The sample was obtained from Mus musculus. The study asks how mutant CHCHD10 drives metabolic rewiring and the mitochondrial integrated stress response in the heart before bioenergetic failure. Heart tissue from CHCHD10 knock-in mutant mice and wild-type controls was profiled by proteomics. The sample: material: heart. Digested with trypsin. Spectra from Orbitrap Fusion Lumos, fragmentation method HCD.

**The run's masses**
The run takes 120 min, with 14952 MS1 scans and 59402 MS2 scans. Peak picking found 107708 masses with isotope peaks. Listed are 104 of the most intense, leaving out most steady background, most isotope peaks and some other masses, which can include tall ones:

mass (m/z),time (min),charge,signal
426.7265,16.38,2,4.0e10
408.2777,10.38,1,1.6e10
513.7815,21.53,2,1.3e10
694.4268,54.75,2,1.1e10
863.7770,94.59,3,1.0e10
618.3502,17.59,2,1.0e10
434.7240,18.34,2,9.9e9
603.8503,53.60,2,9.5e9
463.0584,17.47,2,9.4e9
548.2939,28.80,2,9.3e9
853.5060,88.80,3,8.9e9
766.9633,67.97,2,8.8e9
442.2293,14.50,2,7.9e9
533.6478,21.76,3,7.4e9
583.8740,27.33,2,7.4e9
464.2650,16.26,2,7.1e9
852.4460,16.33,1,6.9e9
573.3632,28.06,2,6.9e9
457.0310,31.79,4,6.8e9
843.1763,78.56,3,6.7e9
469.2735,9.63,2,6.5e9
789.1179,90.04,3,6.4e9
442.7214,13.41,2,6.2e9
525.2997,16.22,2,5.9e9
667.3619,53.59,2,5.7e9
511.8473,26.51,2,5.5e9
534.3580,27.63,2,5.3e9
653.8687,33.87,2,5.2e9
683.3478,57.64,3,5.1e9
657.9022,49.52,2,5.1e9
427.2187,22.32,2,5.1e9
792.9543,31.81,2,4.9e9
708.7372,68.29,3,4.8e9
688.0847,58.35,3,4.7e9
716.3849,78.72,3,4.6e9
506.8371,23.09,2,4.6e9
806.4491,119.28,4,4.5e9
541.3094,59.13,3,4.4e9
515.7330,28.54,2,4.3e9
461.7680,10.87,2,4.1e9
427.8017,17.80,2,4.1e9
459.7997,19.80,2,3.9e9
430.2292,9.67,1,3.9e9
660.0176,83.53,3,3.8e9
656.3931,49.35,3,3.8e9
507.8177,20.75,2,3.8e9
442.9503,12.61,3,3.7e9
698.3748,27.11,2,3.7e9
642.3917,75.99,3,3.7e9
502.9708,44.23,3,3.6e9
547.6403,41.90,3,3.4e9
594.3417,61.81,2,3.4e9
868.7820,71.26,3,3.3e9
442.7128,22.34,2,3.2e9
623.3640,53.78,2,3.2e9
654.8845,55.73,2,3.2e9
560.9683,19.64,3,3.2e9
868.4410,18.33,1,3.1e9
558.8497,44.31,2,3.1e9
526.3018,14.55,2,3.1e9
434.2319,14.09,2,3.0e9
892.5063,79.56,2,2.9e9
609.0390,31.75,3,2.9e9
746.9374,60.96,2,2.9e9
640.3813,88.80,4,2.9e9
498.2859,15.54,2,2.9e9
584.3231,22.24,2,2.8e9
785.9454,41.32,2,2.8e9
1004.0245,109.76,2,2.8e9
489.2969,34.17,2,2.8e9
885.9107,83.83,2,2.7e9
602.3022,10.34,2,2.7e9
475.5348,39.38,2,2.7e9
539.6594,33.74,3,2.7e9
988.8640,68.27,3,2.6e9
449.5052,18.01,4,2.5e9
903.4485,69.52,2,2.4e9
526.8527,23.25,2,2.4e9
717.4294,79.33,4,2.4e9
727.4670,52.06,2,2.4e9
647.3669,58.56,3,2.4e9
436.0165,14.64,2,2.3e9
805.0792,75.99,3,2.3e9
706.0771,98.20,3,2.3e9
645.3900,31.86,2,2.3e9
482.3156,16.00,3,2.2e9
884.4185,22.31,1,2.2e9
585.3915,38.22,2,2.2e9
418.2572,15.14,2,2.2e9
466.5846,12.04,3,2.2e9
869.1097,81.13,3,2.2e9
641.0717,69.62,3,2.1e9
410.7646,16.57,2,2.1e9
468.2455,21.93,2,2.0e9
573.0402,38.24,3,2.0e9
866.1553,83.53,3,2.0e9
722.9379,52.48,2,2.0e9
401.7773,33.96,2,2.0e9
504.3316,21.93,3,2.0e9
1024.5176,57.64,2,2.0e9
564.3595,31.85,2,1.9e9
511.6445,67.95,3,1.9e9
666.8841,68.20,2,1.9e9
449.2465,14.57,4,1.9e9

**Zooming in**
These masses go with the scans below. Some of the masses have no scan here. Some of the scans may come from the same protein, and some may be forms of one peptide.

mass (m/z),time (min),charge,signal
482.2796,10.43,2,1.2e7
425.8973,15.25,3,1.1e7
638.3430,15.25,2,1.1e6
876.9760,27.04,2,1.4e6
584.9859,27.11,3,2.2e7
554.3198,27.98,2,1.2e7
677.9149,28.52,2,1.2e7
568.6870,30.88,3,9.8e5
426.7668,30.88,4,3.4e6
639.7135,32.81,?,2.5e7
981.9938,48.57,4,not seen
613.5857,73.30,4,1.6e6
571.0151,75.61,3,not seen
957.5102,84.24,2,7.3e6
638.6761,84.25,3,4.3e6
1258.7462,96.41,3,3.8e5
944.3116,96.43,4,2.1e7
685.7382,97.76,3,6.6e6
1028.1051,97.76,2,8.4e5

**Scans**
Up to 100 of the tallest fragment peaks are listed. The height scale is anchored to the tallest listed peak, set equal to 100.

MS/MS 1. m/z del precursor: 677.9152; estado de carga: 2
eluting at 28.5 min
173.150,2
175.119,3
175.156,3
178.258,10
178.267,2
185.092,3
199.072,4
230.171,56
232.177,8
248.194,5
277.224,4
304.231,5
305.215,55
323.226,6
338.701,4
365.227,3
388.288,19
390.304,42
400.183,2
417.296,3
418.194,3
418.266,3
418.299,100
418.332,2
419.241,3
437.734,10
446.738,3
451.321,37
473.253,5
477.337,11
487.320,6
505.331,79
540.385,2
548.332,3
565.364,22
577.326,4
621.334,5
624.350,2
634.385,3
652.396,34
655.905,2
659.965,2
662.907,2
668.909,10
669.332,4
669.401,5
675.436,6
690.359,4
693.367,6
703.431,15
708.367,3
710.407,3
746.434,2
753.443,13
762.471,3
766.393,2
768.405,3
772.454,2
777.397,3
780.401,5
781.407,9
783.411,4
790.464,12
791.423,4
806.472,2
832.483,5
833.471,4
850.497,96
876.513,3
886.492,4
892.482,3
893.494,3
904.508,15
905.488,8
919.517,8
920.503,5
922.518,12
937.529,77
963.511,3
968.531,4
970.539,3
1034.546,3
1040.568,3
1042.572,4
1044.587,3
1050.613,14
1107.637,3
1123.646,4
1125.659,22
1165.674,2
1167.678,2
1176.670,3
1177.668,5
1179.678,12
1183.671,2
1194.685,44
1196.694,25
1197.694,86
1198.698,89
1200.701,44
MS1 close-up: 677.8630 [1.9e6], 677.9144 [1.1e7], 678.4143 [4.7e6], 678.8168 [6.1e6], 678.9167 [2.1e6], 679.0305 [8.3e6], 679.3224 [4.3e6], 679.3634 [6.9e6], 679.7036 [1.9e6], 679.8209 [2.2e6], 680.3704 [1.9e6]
Interpretation: (tmtpro)-LSPTSNK(tmtpro)
Est. probability: 99%
Could also be: -
From: Tight junction protein 2 (Tjp2, Q9Z0U1)
Marked peaks:
185.092,int. SP
305.215,cleaved tag
390.304,a1
400.183,int. PTSN
418.299,b1
451.321,y1
477.337,a2
487.320,b2-H2O
505.331,b2
548.332,y2-NH3
565.364,y2
634.385,y3-H2O
652.396,y3
668.909,p-H2O++
669.401,p-NH3++
675.436,a4
703.431,b4
753.443,y4
762.471,a5
772.454,b5-H2O
790.464,b5
832.483,y5-H2O
833.471,y5-NH3
850.497,y5
876.513,a6
886.492,b6-H2O
904.508,b6
919.517,y6-H2O
920.503,y6-NH3
937.529,y6

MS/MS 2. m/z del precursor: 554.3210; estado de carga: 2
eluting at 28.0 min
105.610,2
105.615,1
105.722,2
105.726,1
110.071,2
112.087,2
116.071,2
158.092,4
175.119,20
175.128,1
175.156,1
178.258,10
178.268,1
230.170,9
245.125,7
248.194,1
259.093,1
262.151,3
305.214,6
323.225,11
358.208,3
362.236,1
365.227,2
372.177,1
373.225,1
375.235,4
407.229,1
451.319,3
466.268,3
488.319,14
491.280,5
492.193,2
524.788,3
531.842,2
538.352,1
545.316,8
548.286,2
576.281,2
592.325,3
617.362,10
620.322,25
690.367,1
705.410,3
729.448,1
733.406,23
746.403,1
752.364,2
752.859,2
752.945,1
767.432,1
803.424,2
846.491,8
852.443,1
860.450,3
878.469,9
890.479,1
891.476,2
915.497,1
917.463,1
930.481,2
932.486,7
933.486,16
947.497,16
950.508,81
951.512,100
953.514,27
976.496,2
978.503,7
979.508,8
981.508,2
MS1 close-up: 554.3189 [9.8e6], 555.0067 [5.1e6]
Interpretation: (tmtpro)-GEEILSR
Est. probability: 99%
Could also be: -
From: Intercellular adhesion molecule 1 (Icam1, P13597)
Marked peaks:
112.087,immonium R-NH3
158.092,y1-NH3
175.119,y1
245.125,y2-NH3
262.151,y2
305.214,cleaved tag
358.208,y3-NH3
362.236,b1
372.177,int. EEI
375.235,y3
488.319,y4
491.280,b2
545.316,p-H2O++
592.325,a3
617.362,y5
620.322,b3
705.410,a4
733.406,b4
746.403,y6
846.491,b5

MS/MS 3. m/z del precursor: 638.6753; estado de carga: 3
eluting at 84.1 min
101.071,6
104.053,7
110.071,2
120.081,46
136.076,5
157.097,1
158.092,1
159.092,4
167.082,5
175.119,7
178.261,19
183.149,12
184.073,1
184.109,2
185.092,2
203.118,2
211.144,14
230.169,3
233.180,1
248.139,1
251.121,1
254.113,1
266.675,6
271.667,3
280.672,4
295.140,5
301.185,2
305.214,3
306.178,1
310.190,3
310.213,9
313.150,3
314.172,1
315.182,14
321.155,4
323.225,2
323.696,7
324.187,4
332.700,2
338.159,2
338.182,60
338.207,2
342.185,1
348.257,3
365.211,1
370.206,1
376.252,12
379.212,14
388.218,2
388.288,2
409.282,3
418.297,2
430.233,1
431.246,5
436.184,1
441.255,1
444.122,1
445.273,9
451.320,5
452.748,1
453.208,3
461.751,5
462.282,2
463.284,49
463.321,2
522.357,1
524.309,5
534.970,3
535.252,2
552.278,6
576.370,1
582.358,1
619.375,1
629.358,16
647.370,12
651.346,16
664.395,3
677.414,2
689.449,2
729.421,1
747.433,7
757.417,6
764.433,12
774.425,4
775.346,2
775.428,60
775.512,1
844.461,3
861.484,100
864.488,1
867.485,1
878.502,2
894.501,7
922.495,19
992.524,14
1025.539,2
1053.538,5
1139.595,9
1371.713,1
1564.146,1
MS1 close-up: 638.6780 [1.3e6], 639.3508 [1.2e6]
Interpretation: (tmtpro)-ASPSQFMPLVVDYR
Est. probability: 99%
Could also be: -
From: Polyribonucleotide nucleotidyltransferase 1, mitochondrial (Pnpt1, Q8K1R3)
Marked peaks:
101.071,immonium Q
104.053,immonium M
120.081,immonium F
136.076,immonium Y
157.097,int. SP-CO
158.092,y1-NH3
167.082,int. SP-H2O
175.119,y1
183.149,int. PL-CO
185.092,int. SP
211.144,int. PL
295.140,int. PSQ-H2O
305.214,cleaved tag
310.213,int. PLV
313.150,int. PSQ
314.172,int. VVD
321.155,y2-NH3
338.182,y2
342.185,int. MPL
348.257,a1
376.252,b1
409.282,int. PLVV
431.246,y7++
436.184,y3-NH3
441.255,int. MPLV
445.273,b2-H2O
453.208,y3
463.284,b2
524.309,int. PLVVD
535.252,y4-NH3
552.278,y4
619.375,a4
629.358,b4-H2O
647.370,b4
651.346,y5
747.433,a5
757.417,b5-H2O
764.433,y6
775.428,b5
844.461,y7-NH3
861.484,y7
894.501,a6
922.495,b6
992.524,y8
1025.539,a7
1053.538,b7
1139.595,y9

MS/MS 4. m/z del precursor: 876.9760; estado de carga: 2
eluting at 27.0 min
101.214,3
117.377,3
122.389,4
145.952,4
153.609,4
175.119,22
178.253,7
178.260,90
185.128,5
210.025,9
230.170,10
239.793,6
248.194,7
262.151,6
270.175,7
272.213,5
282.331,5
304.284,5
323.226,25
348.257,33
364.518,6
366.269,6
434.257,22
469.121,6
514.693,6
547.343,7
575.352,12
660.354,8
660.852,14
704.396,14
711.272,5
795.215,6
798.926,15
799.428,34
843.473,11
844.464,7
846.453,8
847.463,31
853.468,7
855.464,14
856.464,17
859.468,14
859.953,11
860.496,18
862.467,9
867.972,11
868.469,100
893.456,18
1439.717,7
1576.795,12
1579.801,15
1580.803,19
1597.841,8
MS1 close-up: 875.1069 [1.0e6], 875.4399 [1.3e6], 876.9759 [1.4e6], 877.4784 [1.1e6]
Interpretation: (tmtpro)-EIGSSDREVLTSR
Est. probability: 99%
Could also be: -
From: Polyribonucleotide nucleotidyltransferase 1, mitochondrial (Pnpt1, Q8K1R3)
Marked peaks:
175.119,y1
262.151,y2
434.257,b1
547.343,b2
575.352,y5
660.354,y12++
704.396,y6
843.473,y7-NH3
860.496,y7
867.972,p-H2O++
868.469,p-NH3++
893.456,b6

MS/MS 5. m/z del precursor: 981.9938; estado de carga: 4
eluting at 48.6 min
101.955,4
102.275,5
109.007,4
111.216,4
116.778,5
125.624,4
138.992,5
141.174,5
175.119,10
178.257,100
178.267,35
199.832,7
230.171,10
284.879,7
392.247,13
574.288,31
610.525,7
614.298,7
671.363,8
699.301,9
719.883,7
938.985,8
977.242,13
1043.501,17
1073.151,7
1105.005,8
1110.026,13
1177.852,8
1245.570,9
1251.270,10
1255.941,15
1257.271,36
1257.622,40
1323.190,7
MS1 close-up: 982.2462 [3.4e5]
Interpretation: unidentified

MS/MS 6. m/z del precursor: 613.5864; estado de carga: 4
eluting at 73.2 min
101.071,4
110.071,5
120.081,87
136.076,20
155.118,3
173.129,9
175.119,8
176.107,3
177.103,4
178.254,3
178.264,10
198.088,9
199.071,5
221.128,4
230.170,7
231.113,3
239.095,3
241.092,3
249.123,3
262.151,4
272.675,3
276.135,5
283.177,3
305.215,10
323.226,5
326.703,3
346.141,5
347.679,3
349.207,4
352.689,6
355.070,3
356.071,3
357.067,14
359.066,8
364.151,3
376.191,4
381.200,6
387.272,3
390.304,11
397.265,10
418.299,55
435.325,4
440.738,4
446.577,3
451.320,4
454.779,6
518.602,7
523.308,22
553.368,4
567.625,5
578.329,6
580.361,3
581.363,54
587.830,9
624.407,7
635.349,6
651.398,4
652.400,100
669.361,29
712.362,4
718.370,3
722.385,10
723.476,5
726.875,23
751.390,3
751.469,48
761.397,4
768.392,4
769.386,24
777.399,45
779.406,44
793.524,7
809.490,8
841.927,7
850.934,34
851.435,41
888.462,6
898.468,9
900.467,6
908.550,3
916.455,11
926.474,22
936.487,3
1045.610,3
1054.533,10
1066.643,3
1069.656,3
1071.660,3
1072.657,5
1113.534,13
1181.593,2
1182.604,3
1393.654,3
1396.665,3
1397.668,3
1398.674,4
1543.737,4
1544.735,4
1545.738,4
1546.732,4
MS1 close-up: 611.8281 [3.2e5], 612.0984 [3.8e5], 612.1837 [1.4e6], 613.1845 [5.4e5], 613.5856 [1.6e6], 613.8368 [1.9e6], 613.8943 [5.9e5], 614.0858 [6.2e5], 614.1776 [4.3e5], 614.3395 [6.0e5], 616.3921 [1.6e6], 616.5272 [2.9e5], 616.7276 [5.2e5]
Interpretation: (tmtpro)-LYAVFTDYEHDK(tmtpro)VSR
Est. probability: 99%
Could also be: -
From: Polyribonucleotide nucleotidyltransferase 1, mitochondrial (Pnpt1, Q8K1R3)
Marked peaks:
110.071,immonium H
120.081,immonium F
136.076,immonium Y
175.119,y1
221.128,int. FT-CO
231.113,int. FT-H2O
249.123,int. FT
262.151,y2
305.215,cleaved tag
346.141,int. FTD-H2O
349.207,y6+++
364.151,int. FTD
390.304,a1
397.265,y4++
418.299,b1
446.577,y8+++
454.779,y5++
518.602,y10+++
523.308,y6++
553.368,a2
567.625,y11+++
581.363,b2
587.830,y7++
624.407,a3
652.400,b3
669.361,y8++
723.476,a4
726.875,y9++
751.469,b4
768.392,y10-H2O++
777.399,y10++
793.524,y4
841.927,y11-H2O++
850.934,y11++
851.435,y11++ iso1
900.467,y12++
908.550,y5
1045.610,y6

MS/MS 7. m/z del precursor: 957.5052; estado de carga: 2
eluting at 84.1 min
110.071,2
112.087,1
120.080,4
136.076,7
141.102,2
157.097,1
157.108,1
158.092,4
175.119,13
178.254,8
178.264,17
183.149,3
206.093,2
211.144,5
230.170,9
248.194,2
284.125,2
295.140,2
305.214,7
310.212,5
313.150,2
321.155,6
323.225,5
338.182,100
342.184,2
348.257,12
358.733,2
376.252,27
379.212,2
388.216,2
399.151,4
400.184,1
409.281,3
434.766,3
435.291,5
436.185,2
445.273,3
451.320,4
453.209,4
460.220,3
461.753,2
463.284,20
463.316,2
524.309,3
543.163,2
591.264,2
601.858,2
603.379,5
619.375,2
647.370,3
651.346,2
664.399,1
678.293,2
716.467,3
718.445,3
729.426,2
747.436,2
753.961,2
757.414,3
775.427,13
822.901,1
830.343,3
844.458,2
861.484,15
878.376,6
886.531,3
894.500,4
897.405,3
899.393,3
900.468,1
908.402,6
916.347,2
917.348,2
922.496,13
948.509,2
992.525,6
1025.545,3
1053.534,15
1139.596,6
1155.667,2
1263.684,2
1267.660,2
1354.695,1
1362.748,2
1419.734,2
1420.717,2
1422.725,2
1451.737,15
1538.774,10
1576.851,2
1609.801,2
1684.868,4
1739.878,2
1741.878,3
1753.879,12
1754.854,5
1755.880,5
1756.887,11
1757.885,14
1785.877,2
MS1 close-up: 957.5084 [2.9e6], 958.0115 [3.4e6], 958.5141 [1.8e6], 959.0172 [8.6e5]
Same neutral mass as scan 3, in a different charge state and at about the same time. The peaks in common include scan 3's b7, y1, y2, y3, y5, y7, y8 and y9.
Interpretation: (tmtpro)-ASPSQFMPLVVDYR
Est. probability: 90%
Could also be: -
From: Polyribonucleotide nucleotidyltransferase 1, mitochondrial (Pnpt1, Q8K1R3)
Marked peaks:
112.087,immonium R-NH3
120.080,immonium F
136.076,immonium Y
157.108,y1-H2O
158.092,y1-NH3
175.119,y1
183.149,int. PL-CO
211.144,int. PL
295.140,int. PSQ-H2O
305.214,cleaved tag
310.212,int. PLV
313.150,int. PSQ
321.155,y2-NH3
338.182,y2
342.184,int. MPL
348.257,a1
376.252,b1
400.184,int. SPSQ
409.281,int. PLVV
435.291,a2
436.185,y3-NH3
445.273,b2-H2O
453.209,y3
460.220,int. PSQF
463.284,b2
524.309,int. PLVVD
591.264,int. PSQFM
619.375,a4
647.370,b4
651.346,y5
747.436,a5
757.414,b5-H2O
775.427,b5
844.458,y7-NH3
861.484,y7
894.500,a6
922.496,b6
948.509,p-H2O++
992.525,y8
1025.545,a7
1053.534,b7
1139.596,y9
1263.684,b9
1267.660,y10
1354.695,y11
1362.748,b10
1451.737,y12
1538.774,y13
1576.851,b12

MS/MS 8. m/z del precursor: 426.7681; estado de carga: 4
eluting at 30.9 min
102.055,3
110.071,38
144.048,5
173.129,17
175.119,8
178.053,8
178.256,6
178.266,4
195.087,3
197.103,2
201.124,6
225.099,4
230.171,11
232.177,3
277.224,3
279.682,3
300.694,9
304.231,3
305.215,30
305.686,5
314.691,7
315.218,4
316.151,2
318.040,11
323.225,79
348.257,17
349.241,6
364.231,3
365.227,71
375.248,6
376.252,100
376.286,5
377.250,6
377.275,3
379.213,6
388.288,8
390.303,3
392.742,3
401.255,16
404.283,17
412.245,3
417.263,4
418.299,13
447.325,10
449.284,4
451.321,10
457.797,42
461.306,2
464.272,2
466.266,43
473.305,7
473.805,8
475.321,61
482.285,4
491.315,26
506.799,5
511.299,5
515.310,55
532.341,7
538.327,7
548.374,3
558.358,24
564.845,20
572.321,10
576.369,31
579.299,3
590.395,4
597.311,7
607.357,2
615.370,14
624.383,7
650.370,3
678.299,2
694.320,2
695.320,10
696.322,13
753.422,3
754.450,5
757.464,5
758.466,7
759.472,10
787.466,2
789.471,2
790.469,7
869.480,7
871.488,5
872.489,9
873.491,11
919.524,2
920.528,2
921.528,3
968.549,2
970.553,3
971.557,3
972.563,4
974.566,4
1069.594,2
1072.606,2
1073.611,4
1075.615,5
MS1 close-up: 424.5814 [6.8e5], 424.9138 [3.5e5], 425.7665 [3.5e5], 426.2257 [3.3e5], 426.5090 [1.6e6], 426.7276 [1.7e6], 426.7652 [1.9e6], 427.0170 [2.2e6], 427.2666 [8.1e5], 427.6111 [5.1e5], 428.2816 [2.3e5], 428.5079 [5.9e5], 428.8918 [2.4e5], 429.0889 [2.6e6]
Interpretation: (tmtpro)-AVTVDLGHRK(tmtpro)
Est. probability: 99%
Could also be: -
From: Polyribonucleotide nucleotidyltransferase 1, mitochondrial (Pnpt1, Q8K1R3)
Marked peaks:
110.071,immonium H
173.129,int. VT-CO
195.087,int. GH
201.124,int. VT
305.215,cleaved tag
316.151,int. TVD
348.257,a1
364.231,y3-NH3++
376.252,b1
392.742,y4-NH3++
401.255,y4++
447.325,a2
449.284,y5-NH3++
451.321,y1
457.797,y5++
464.272,int. LGHR
475.321,b2
506.799,y6-NH3++
515.310,y6++
548.374,a3
558.358,b3-H2O
564.845,y7++
576.369,b3
590.395,y2-NH3
615.370,y8++
790.469,b5

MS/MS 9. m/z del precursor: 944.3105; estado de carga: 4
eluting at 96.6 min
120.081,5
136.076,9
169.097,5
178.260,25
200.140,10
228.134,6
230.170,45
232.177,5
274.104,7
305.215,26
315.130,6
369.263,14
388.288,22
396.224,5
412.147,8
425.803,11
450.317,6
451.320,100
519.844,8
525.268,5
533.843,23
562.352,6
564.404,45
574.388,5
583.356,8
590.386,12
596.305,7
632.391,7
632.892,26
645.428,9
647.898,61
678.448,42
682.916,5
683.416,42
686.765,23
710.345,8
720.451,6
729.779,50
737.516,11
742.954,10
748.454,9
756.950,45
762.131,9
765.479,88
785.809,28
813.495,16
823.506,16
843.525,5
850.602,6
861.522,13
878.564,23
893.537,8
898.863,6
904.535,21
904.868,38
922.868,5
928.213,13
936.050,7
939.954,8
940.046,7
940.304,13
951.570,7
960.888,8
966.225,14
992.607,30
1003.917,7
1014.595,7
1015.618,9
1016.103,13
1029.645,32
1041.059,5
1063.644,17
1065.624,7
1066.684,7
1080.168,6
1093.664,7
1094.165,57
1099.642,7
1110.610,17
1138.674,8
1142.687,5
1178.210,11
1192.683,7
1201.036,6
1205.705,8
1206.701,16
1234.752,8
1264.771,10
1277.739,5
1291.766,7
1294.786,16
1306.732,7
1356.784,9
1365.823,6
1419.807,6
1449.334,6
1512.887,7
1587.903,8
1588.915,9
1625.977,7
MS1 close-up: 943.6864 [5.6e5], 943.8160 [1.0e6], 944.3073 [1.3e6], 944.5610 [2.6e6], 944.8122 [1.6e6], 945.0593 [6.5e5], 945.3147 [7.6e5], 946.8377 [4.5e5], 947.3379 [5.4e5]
Interpretation: (tmtpro)-K(tmtpro)ISELDAFLK(tmtpro)EPALNEANLSNLK(tmtpro)
Est. probability: 99%
Could also be: -
From: Proteasome activator complex subunit 1 (Psme1, P97371)
Marked peaks:
120.081,immonium F
169.097,int. PA
200.140,int. LN-CO
228.134,int. LN
305.215,cleaved tag
315.130,int. NEA
369.263,b1++
396.224,int. PALN
425.803,b2++
451.320,y1
525.268,int. PALNE
533.843,b4++
562.352,int. K(tmtpro)E
564.404,y2
590.386,b5++
596.305,int. PALNEA
647.898,b6++
678.448,y3
683.416,b7++
686.765,b10+++
729.779,b11+++
737.516,b1
748.454,y4-NH3
756.950,b8++
762.131,b12+++
765.479,y4
785.809,b13+++
813.495,b9++
823.506,b14+++
850.602,b2
861.522,b15+++
878.564,y5
904.535,b16+++
904.868,b16+++ iso1
928.213,b17+++
940.046,p-NH3++++
940.304,p-NH3++++ iso1
966.225,b18+++
992.607,y6
1003.917,b19+++
1029.645,b10++
1063.644,y7
1066.684,b4
1094.165,b11++
1142.687,b12++
1178.210,b13++
1192.683,y8
1234.752,b14++
1291.766,b15++
1294.786,b6
1306.732,y9
1365.823,b7
1419.807,y10
1512.887,b8
1587.903,y12
1588.915,y12 iso1
1625.977,b9

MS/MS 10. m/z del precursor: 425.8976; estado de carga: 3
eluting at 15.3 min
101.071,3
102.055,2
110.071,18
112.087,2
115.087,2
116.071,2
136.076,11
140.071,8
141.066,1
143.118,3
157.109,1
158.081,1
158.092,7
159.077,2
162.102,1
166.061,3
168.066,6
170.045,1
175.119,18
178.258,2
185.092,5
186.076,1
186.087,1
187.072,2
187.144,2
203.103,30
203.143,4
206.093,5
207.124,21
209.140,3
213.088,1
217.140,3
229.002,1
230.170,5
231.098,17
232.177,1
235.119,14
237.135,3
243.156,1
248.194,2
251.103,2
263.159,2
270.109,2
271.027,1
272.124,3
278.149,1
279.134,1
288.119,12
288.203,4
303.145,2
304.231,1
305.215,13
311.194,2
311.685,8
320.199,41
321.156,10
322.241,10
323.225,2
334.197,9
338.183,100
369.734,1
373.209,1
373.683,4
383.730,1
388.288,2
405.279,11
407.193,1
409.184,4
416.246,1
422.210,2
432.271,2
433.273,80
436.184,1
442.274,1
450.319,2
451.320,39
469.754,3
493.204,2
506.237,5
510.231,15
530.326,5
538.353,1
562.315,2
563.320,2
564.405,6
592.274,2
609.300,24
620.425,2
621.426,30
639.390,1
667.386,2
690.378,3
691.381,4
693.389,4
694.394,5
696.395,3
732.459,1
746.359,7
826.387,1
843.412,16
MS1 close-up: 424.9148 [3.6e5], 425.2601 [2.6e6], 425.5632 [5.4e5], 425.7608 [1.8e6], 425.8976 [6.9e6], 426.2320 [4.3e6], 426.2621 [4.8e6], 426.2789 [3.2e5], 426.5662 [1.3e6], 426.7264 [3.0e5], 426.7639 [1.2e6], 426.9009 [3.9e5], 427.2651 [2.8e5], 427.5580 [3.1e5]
Interpretation: (tmtpro)-QPHVGDYR
Est. probability: 99%
Could also be: -
From: Proteasome activator complex subunit 1 (Psme1, P97371)
Marked peaks:
101.071,immonium Q
110.071,immonium H
112.087,immonium R-NH3
136.076,immonium Y
157.109,y1-H2O
158.092,y1-NH3
175.119,y1
207.124,int. PH-CO
209.140,int. HV-CO
235.119,int. PH
237.135,int. HV
272.124,int. VGD
305.215,cleaved tag
321.156,y2-NH3
334.197,b3++
338.183,y2
373.683,y6++
383.730,b4++
405.279,a1
409.184,int. HVGD
422.210,y7++
433.273,b1
436.184,y3-NH3
469.754,b6++
493.204,y4-NH3
506.237,int. PHVGD
510.231,y4
530.326,b2
592.274,y5-NH3
609.300,y5
639.390,a3
667.386,b3
746.359,y6
826.387,y7-NH3
843.412,y7

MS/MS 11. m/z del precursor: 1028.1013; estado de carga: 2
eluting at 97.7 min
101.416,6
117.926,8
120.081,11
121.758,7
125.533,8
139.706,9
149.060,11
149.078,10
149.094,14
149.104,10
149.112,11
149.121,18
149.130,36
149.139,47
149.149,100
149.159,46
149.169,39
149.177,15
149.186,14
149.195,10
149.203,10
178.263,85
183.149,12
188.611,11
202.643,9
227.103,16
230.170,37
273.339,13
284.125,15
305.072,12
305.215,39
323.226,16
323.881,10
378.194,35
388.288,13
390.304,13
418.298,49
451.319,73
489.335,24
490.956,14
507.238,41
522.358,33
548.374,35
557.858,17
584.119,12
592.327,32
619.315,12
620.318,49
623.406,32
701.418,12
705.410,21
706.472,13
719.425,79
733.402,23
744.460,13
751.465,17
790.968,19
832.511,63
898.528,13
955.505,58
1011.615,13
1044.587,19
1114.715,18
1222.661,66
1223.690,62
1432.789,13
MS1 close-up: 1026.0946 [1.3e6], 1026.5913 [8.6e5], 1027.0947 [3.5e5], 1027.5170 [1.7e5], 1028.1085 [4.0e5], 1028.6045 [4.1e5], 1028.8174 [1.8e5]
Interpretation: (tmtpro)-LATELPDLFQTAK(tmtpro)
Est. probability: 99%
Could also be: -
From: Tight junction protein 2 (Tjp2, Q9Z0U1)
Marked peaks:
120.081,immonium F
305.215,cleaved tag
390.304,a1
418.298,b1
451.319,y1
489.335,b2
522.358,y2
623.406,y3
701.418,b4-H2O
719.425,b4
733.402,y10++
751.465,y4
832.511,b5
898.528,y5
1011.615,y6
1044.587,b7
1223.690,y8
1432.789,b10

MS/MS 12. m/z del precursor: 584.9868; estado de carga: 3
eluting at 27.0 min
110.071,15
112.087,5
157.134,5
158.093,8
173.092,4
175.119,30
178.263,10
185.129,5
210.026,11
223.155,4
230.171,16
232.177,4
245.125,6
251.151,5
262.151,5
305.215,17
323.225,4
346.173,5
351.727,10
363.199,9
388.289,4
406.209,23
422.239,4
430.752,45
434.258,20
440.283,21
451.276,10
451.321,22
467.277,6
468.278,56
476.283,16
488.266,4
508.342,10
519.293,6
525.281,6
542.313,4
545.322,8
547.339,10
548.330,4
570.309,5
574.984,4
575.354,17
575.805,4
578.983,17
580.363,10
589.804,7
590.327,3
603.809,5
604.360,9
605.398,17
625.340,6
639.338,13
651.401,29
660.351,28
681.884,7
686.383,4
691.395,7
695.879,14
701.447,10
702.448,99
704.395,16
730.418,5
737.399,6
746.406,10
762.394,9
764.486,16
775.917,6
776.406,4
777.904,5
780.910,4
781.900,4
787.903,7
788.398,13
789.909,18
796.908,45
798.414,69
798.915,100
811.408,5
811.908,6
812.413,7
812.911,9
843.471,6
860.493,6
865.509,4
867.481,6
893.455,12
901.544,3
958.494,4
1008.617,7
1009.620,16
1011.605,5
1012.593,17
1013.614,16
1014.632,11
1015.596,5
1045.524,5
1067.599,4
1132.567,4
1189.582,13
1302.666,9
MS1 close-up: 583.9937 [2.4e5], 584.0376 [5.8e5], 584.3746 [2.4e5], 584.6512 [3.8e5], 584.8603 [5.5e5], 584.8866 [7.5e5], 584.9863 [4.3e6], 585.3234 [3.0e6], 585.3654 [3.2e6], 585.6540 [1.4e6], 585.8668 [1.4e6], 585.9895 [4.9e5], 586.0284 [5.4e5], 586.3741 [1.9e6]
The same neutral mass as scan 4, in a different charge state and at about the same time. Recurring here: scan 4's b2, b6, y1, y2, y5, y6, y7 and y12++.
Interpretation: (tmtpro)-EIGSSDREVLTSR
Est. probability: 99%
Could also be: -
From: Polyribonucleotide nucleotidyltransferase 1, mitochondrial (Pnpt1, Q8K1R3)
Marked peaks:
112.087,immonium R-NH3
158.093,y1-NH3
175.119,y1
245.125,y2-NH3
262.151,y2
305.215,cleaved tag
346.173,y3-NH3
363.199,y3
422.239,y7-NH3++
430.752,y7++
434.258,b1
476.283,y4
488.266,y8++
525.281,b7++
547.339,b2
575.354,y5
578.983,p-H2O+++
589.804,b8++
603.809,y11++
604.360,b3
639.338,b9++
660.351,y12++
686.383,y6-H2O
691.395,b4
695.879,b10++
704.395,y6
737.399,b11-H2O++
746.406,b11++
780.910,b12-H2O++
843.471,y7-NH3
860.493,y7
893.455,b6
958.494,y8-NH3
1045.524,y9-NH3
1132.567,y10-NH3
1189.582,y11-NH3
1302.666,y12-NH3

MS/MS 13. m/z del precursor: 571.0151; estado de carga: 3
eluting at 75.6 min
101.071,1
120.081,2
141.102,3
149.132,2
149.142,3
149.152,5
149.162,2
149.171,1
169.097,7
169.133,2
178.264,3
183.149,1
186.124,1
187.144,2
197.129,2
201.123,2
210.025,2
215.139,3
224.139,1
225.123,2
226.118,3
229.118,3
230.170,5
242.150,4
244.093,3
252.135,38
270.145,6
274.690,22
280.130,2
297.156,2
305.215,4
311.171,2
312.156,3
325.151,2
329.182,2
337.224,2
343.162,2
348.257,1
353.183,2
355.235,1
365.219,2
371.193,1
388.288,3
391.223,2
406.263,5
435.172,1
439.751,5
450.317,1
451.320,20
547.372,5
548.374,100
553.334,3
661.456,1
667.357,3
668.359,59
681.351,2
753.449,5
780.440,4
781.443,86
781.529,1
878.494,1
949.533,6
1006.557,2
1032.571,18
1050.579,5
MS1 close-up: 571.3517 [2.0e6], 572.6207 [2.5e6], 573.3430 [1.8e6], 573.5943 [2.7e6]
Interpretation: (tmtpro)-TFDLPATIPK(tmtpro)
Est. probability: 99%
Could also be: -
From: Intercellular adhesion molecule 1 (Icam1, P13597)
Marked peaks:
120.081,immonium F
141.102,int. PA-CO
169.097,int. PA
187.144,int. TI-CO
197.129,int. TI-H2O
201.123,int. DL-CO
215.139,int. TI
229.118,int. DL
252.135,int. PAT-H2O
270.145,int. PAT
274.690,y2++
305.215,cleaved tag
406.263,b1
451.320,y1
548.374,y2
553.334,b2
661.456,y3
668.359,b3
753.449,a4
781.443,b4
878.494,b5
949.533,b6
1032.571,b7-H2O
1050.579,b7

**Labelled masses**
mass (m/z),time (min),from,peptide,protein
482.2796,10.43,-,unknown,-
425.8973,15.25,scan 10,(tmtpro)-QPHVGDYR,Psme1
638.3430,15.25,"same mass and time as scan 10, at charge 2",(tmtpro)-QPHVGDYR,Psme1
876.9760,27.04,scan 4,(tmtpro)-EIGSSDREVLTSR,Pnpt1
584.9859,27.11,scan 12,(tmtpro)-EIGSSDREVLTSR,Pnpt1
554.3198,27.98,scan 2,(tmtpro)-GEEILSR,Icam1
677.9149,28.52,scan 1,(tmtpro)-LSPTSNK(tmtpro),Tjp2
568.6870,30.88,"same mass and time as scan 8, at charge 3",(tmtpro)-AVTVDLGHRK(tmtpro),Pnpt1
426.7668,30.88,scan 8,(tmtpro)-AVTVDLGHRK(tmtpro),Pnpt1
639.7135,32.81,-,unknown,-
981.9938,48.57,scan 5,unknown,-
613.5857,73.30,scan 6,(tmtpro)-LYAVFTDYEHDK(tmtpro)VSR,Pnpt1
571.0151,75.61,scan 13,(tmtpro)-TFDLPATIPK(tmtpro),Icam1
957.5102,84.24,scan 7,(tmtpro)-ASPSQFMPLVVDYR,Pnpt1
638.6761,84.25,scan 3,(tmtpro)-ASPSQFMPLVVDYR,Pnpt1
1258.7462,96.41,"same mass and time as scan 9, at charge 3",(tmtpro)-K(tmtpro)ISELDAFLK(tmtpro)EPALNEANLSNLK(tmtpro),Psme1
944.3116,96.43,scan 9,(tmtpro)-K(tmtpro)ISELDAFLK(tmtpro)EPALNEANLSNLK(tmtpro),Psme1
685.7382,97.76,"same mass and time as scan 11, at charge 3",(tmtpro)-LATELPDLFQTAK(tmtpro),Tjp2
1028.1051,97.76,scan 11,(tmtpro)-LATELPDLFQTAK(tmtpro),Tjp2

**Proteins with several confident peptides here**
- Scans 1 and 11: 2 peptides of Tight junction protein 2 (Tjp2, Q9Z0U1). These scans cover residues 729-741 and 810-816 of its 1167 residues.
- Scans 2 and 13: 2 peptides of Intercellular adhesion molecule 1 (Icam1, P13597). These scans cover residues 152-158 and 213-222 of its 537 residues.
- Scans 3, 4, 6, 7, 8 and 12: 4 peptides of Polyribonucleotide nucleotidyltransferase 1, mitochondrial (Pnpt1, Q8K1R3). These scans cover residues 46-55, 90-103, 120-132 and 295-309 of its 783 residues.
- Scans 9 and 10: 2 peptides of Proteasome activator complex subunit 1 (Psme1, P97371). These scans cover residues 36-58 and 191-198 of its 249 residues.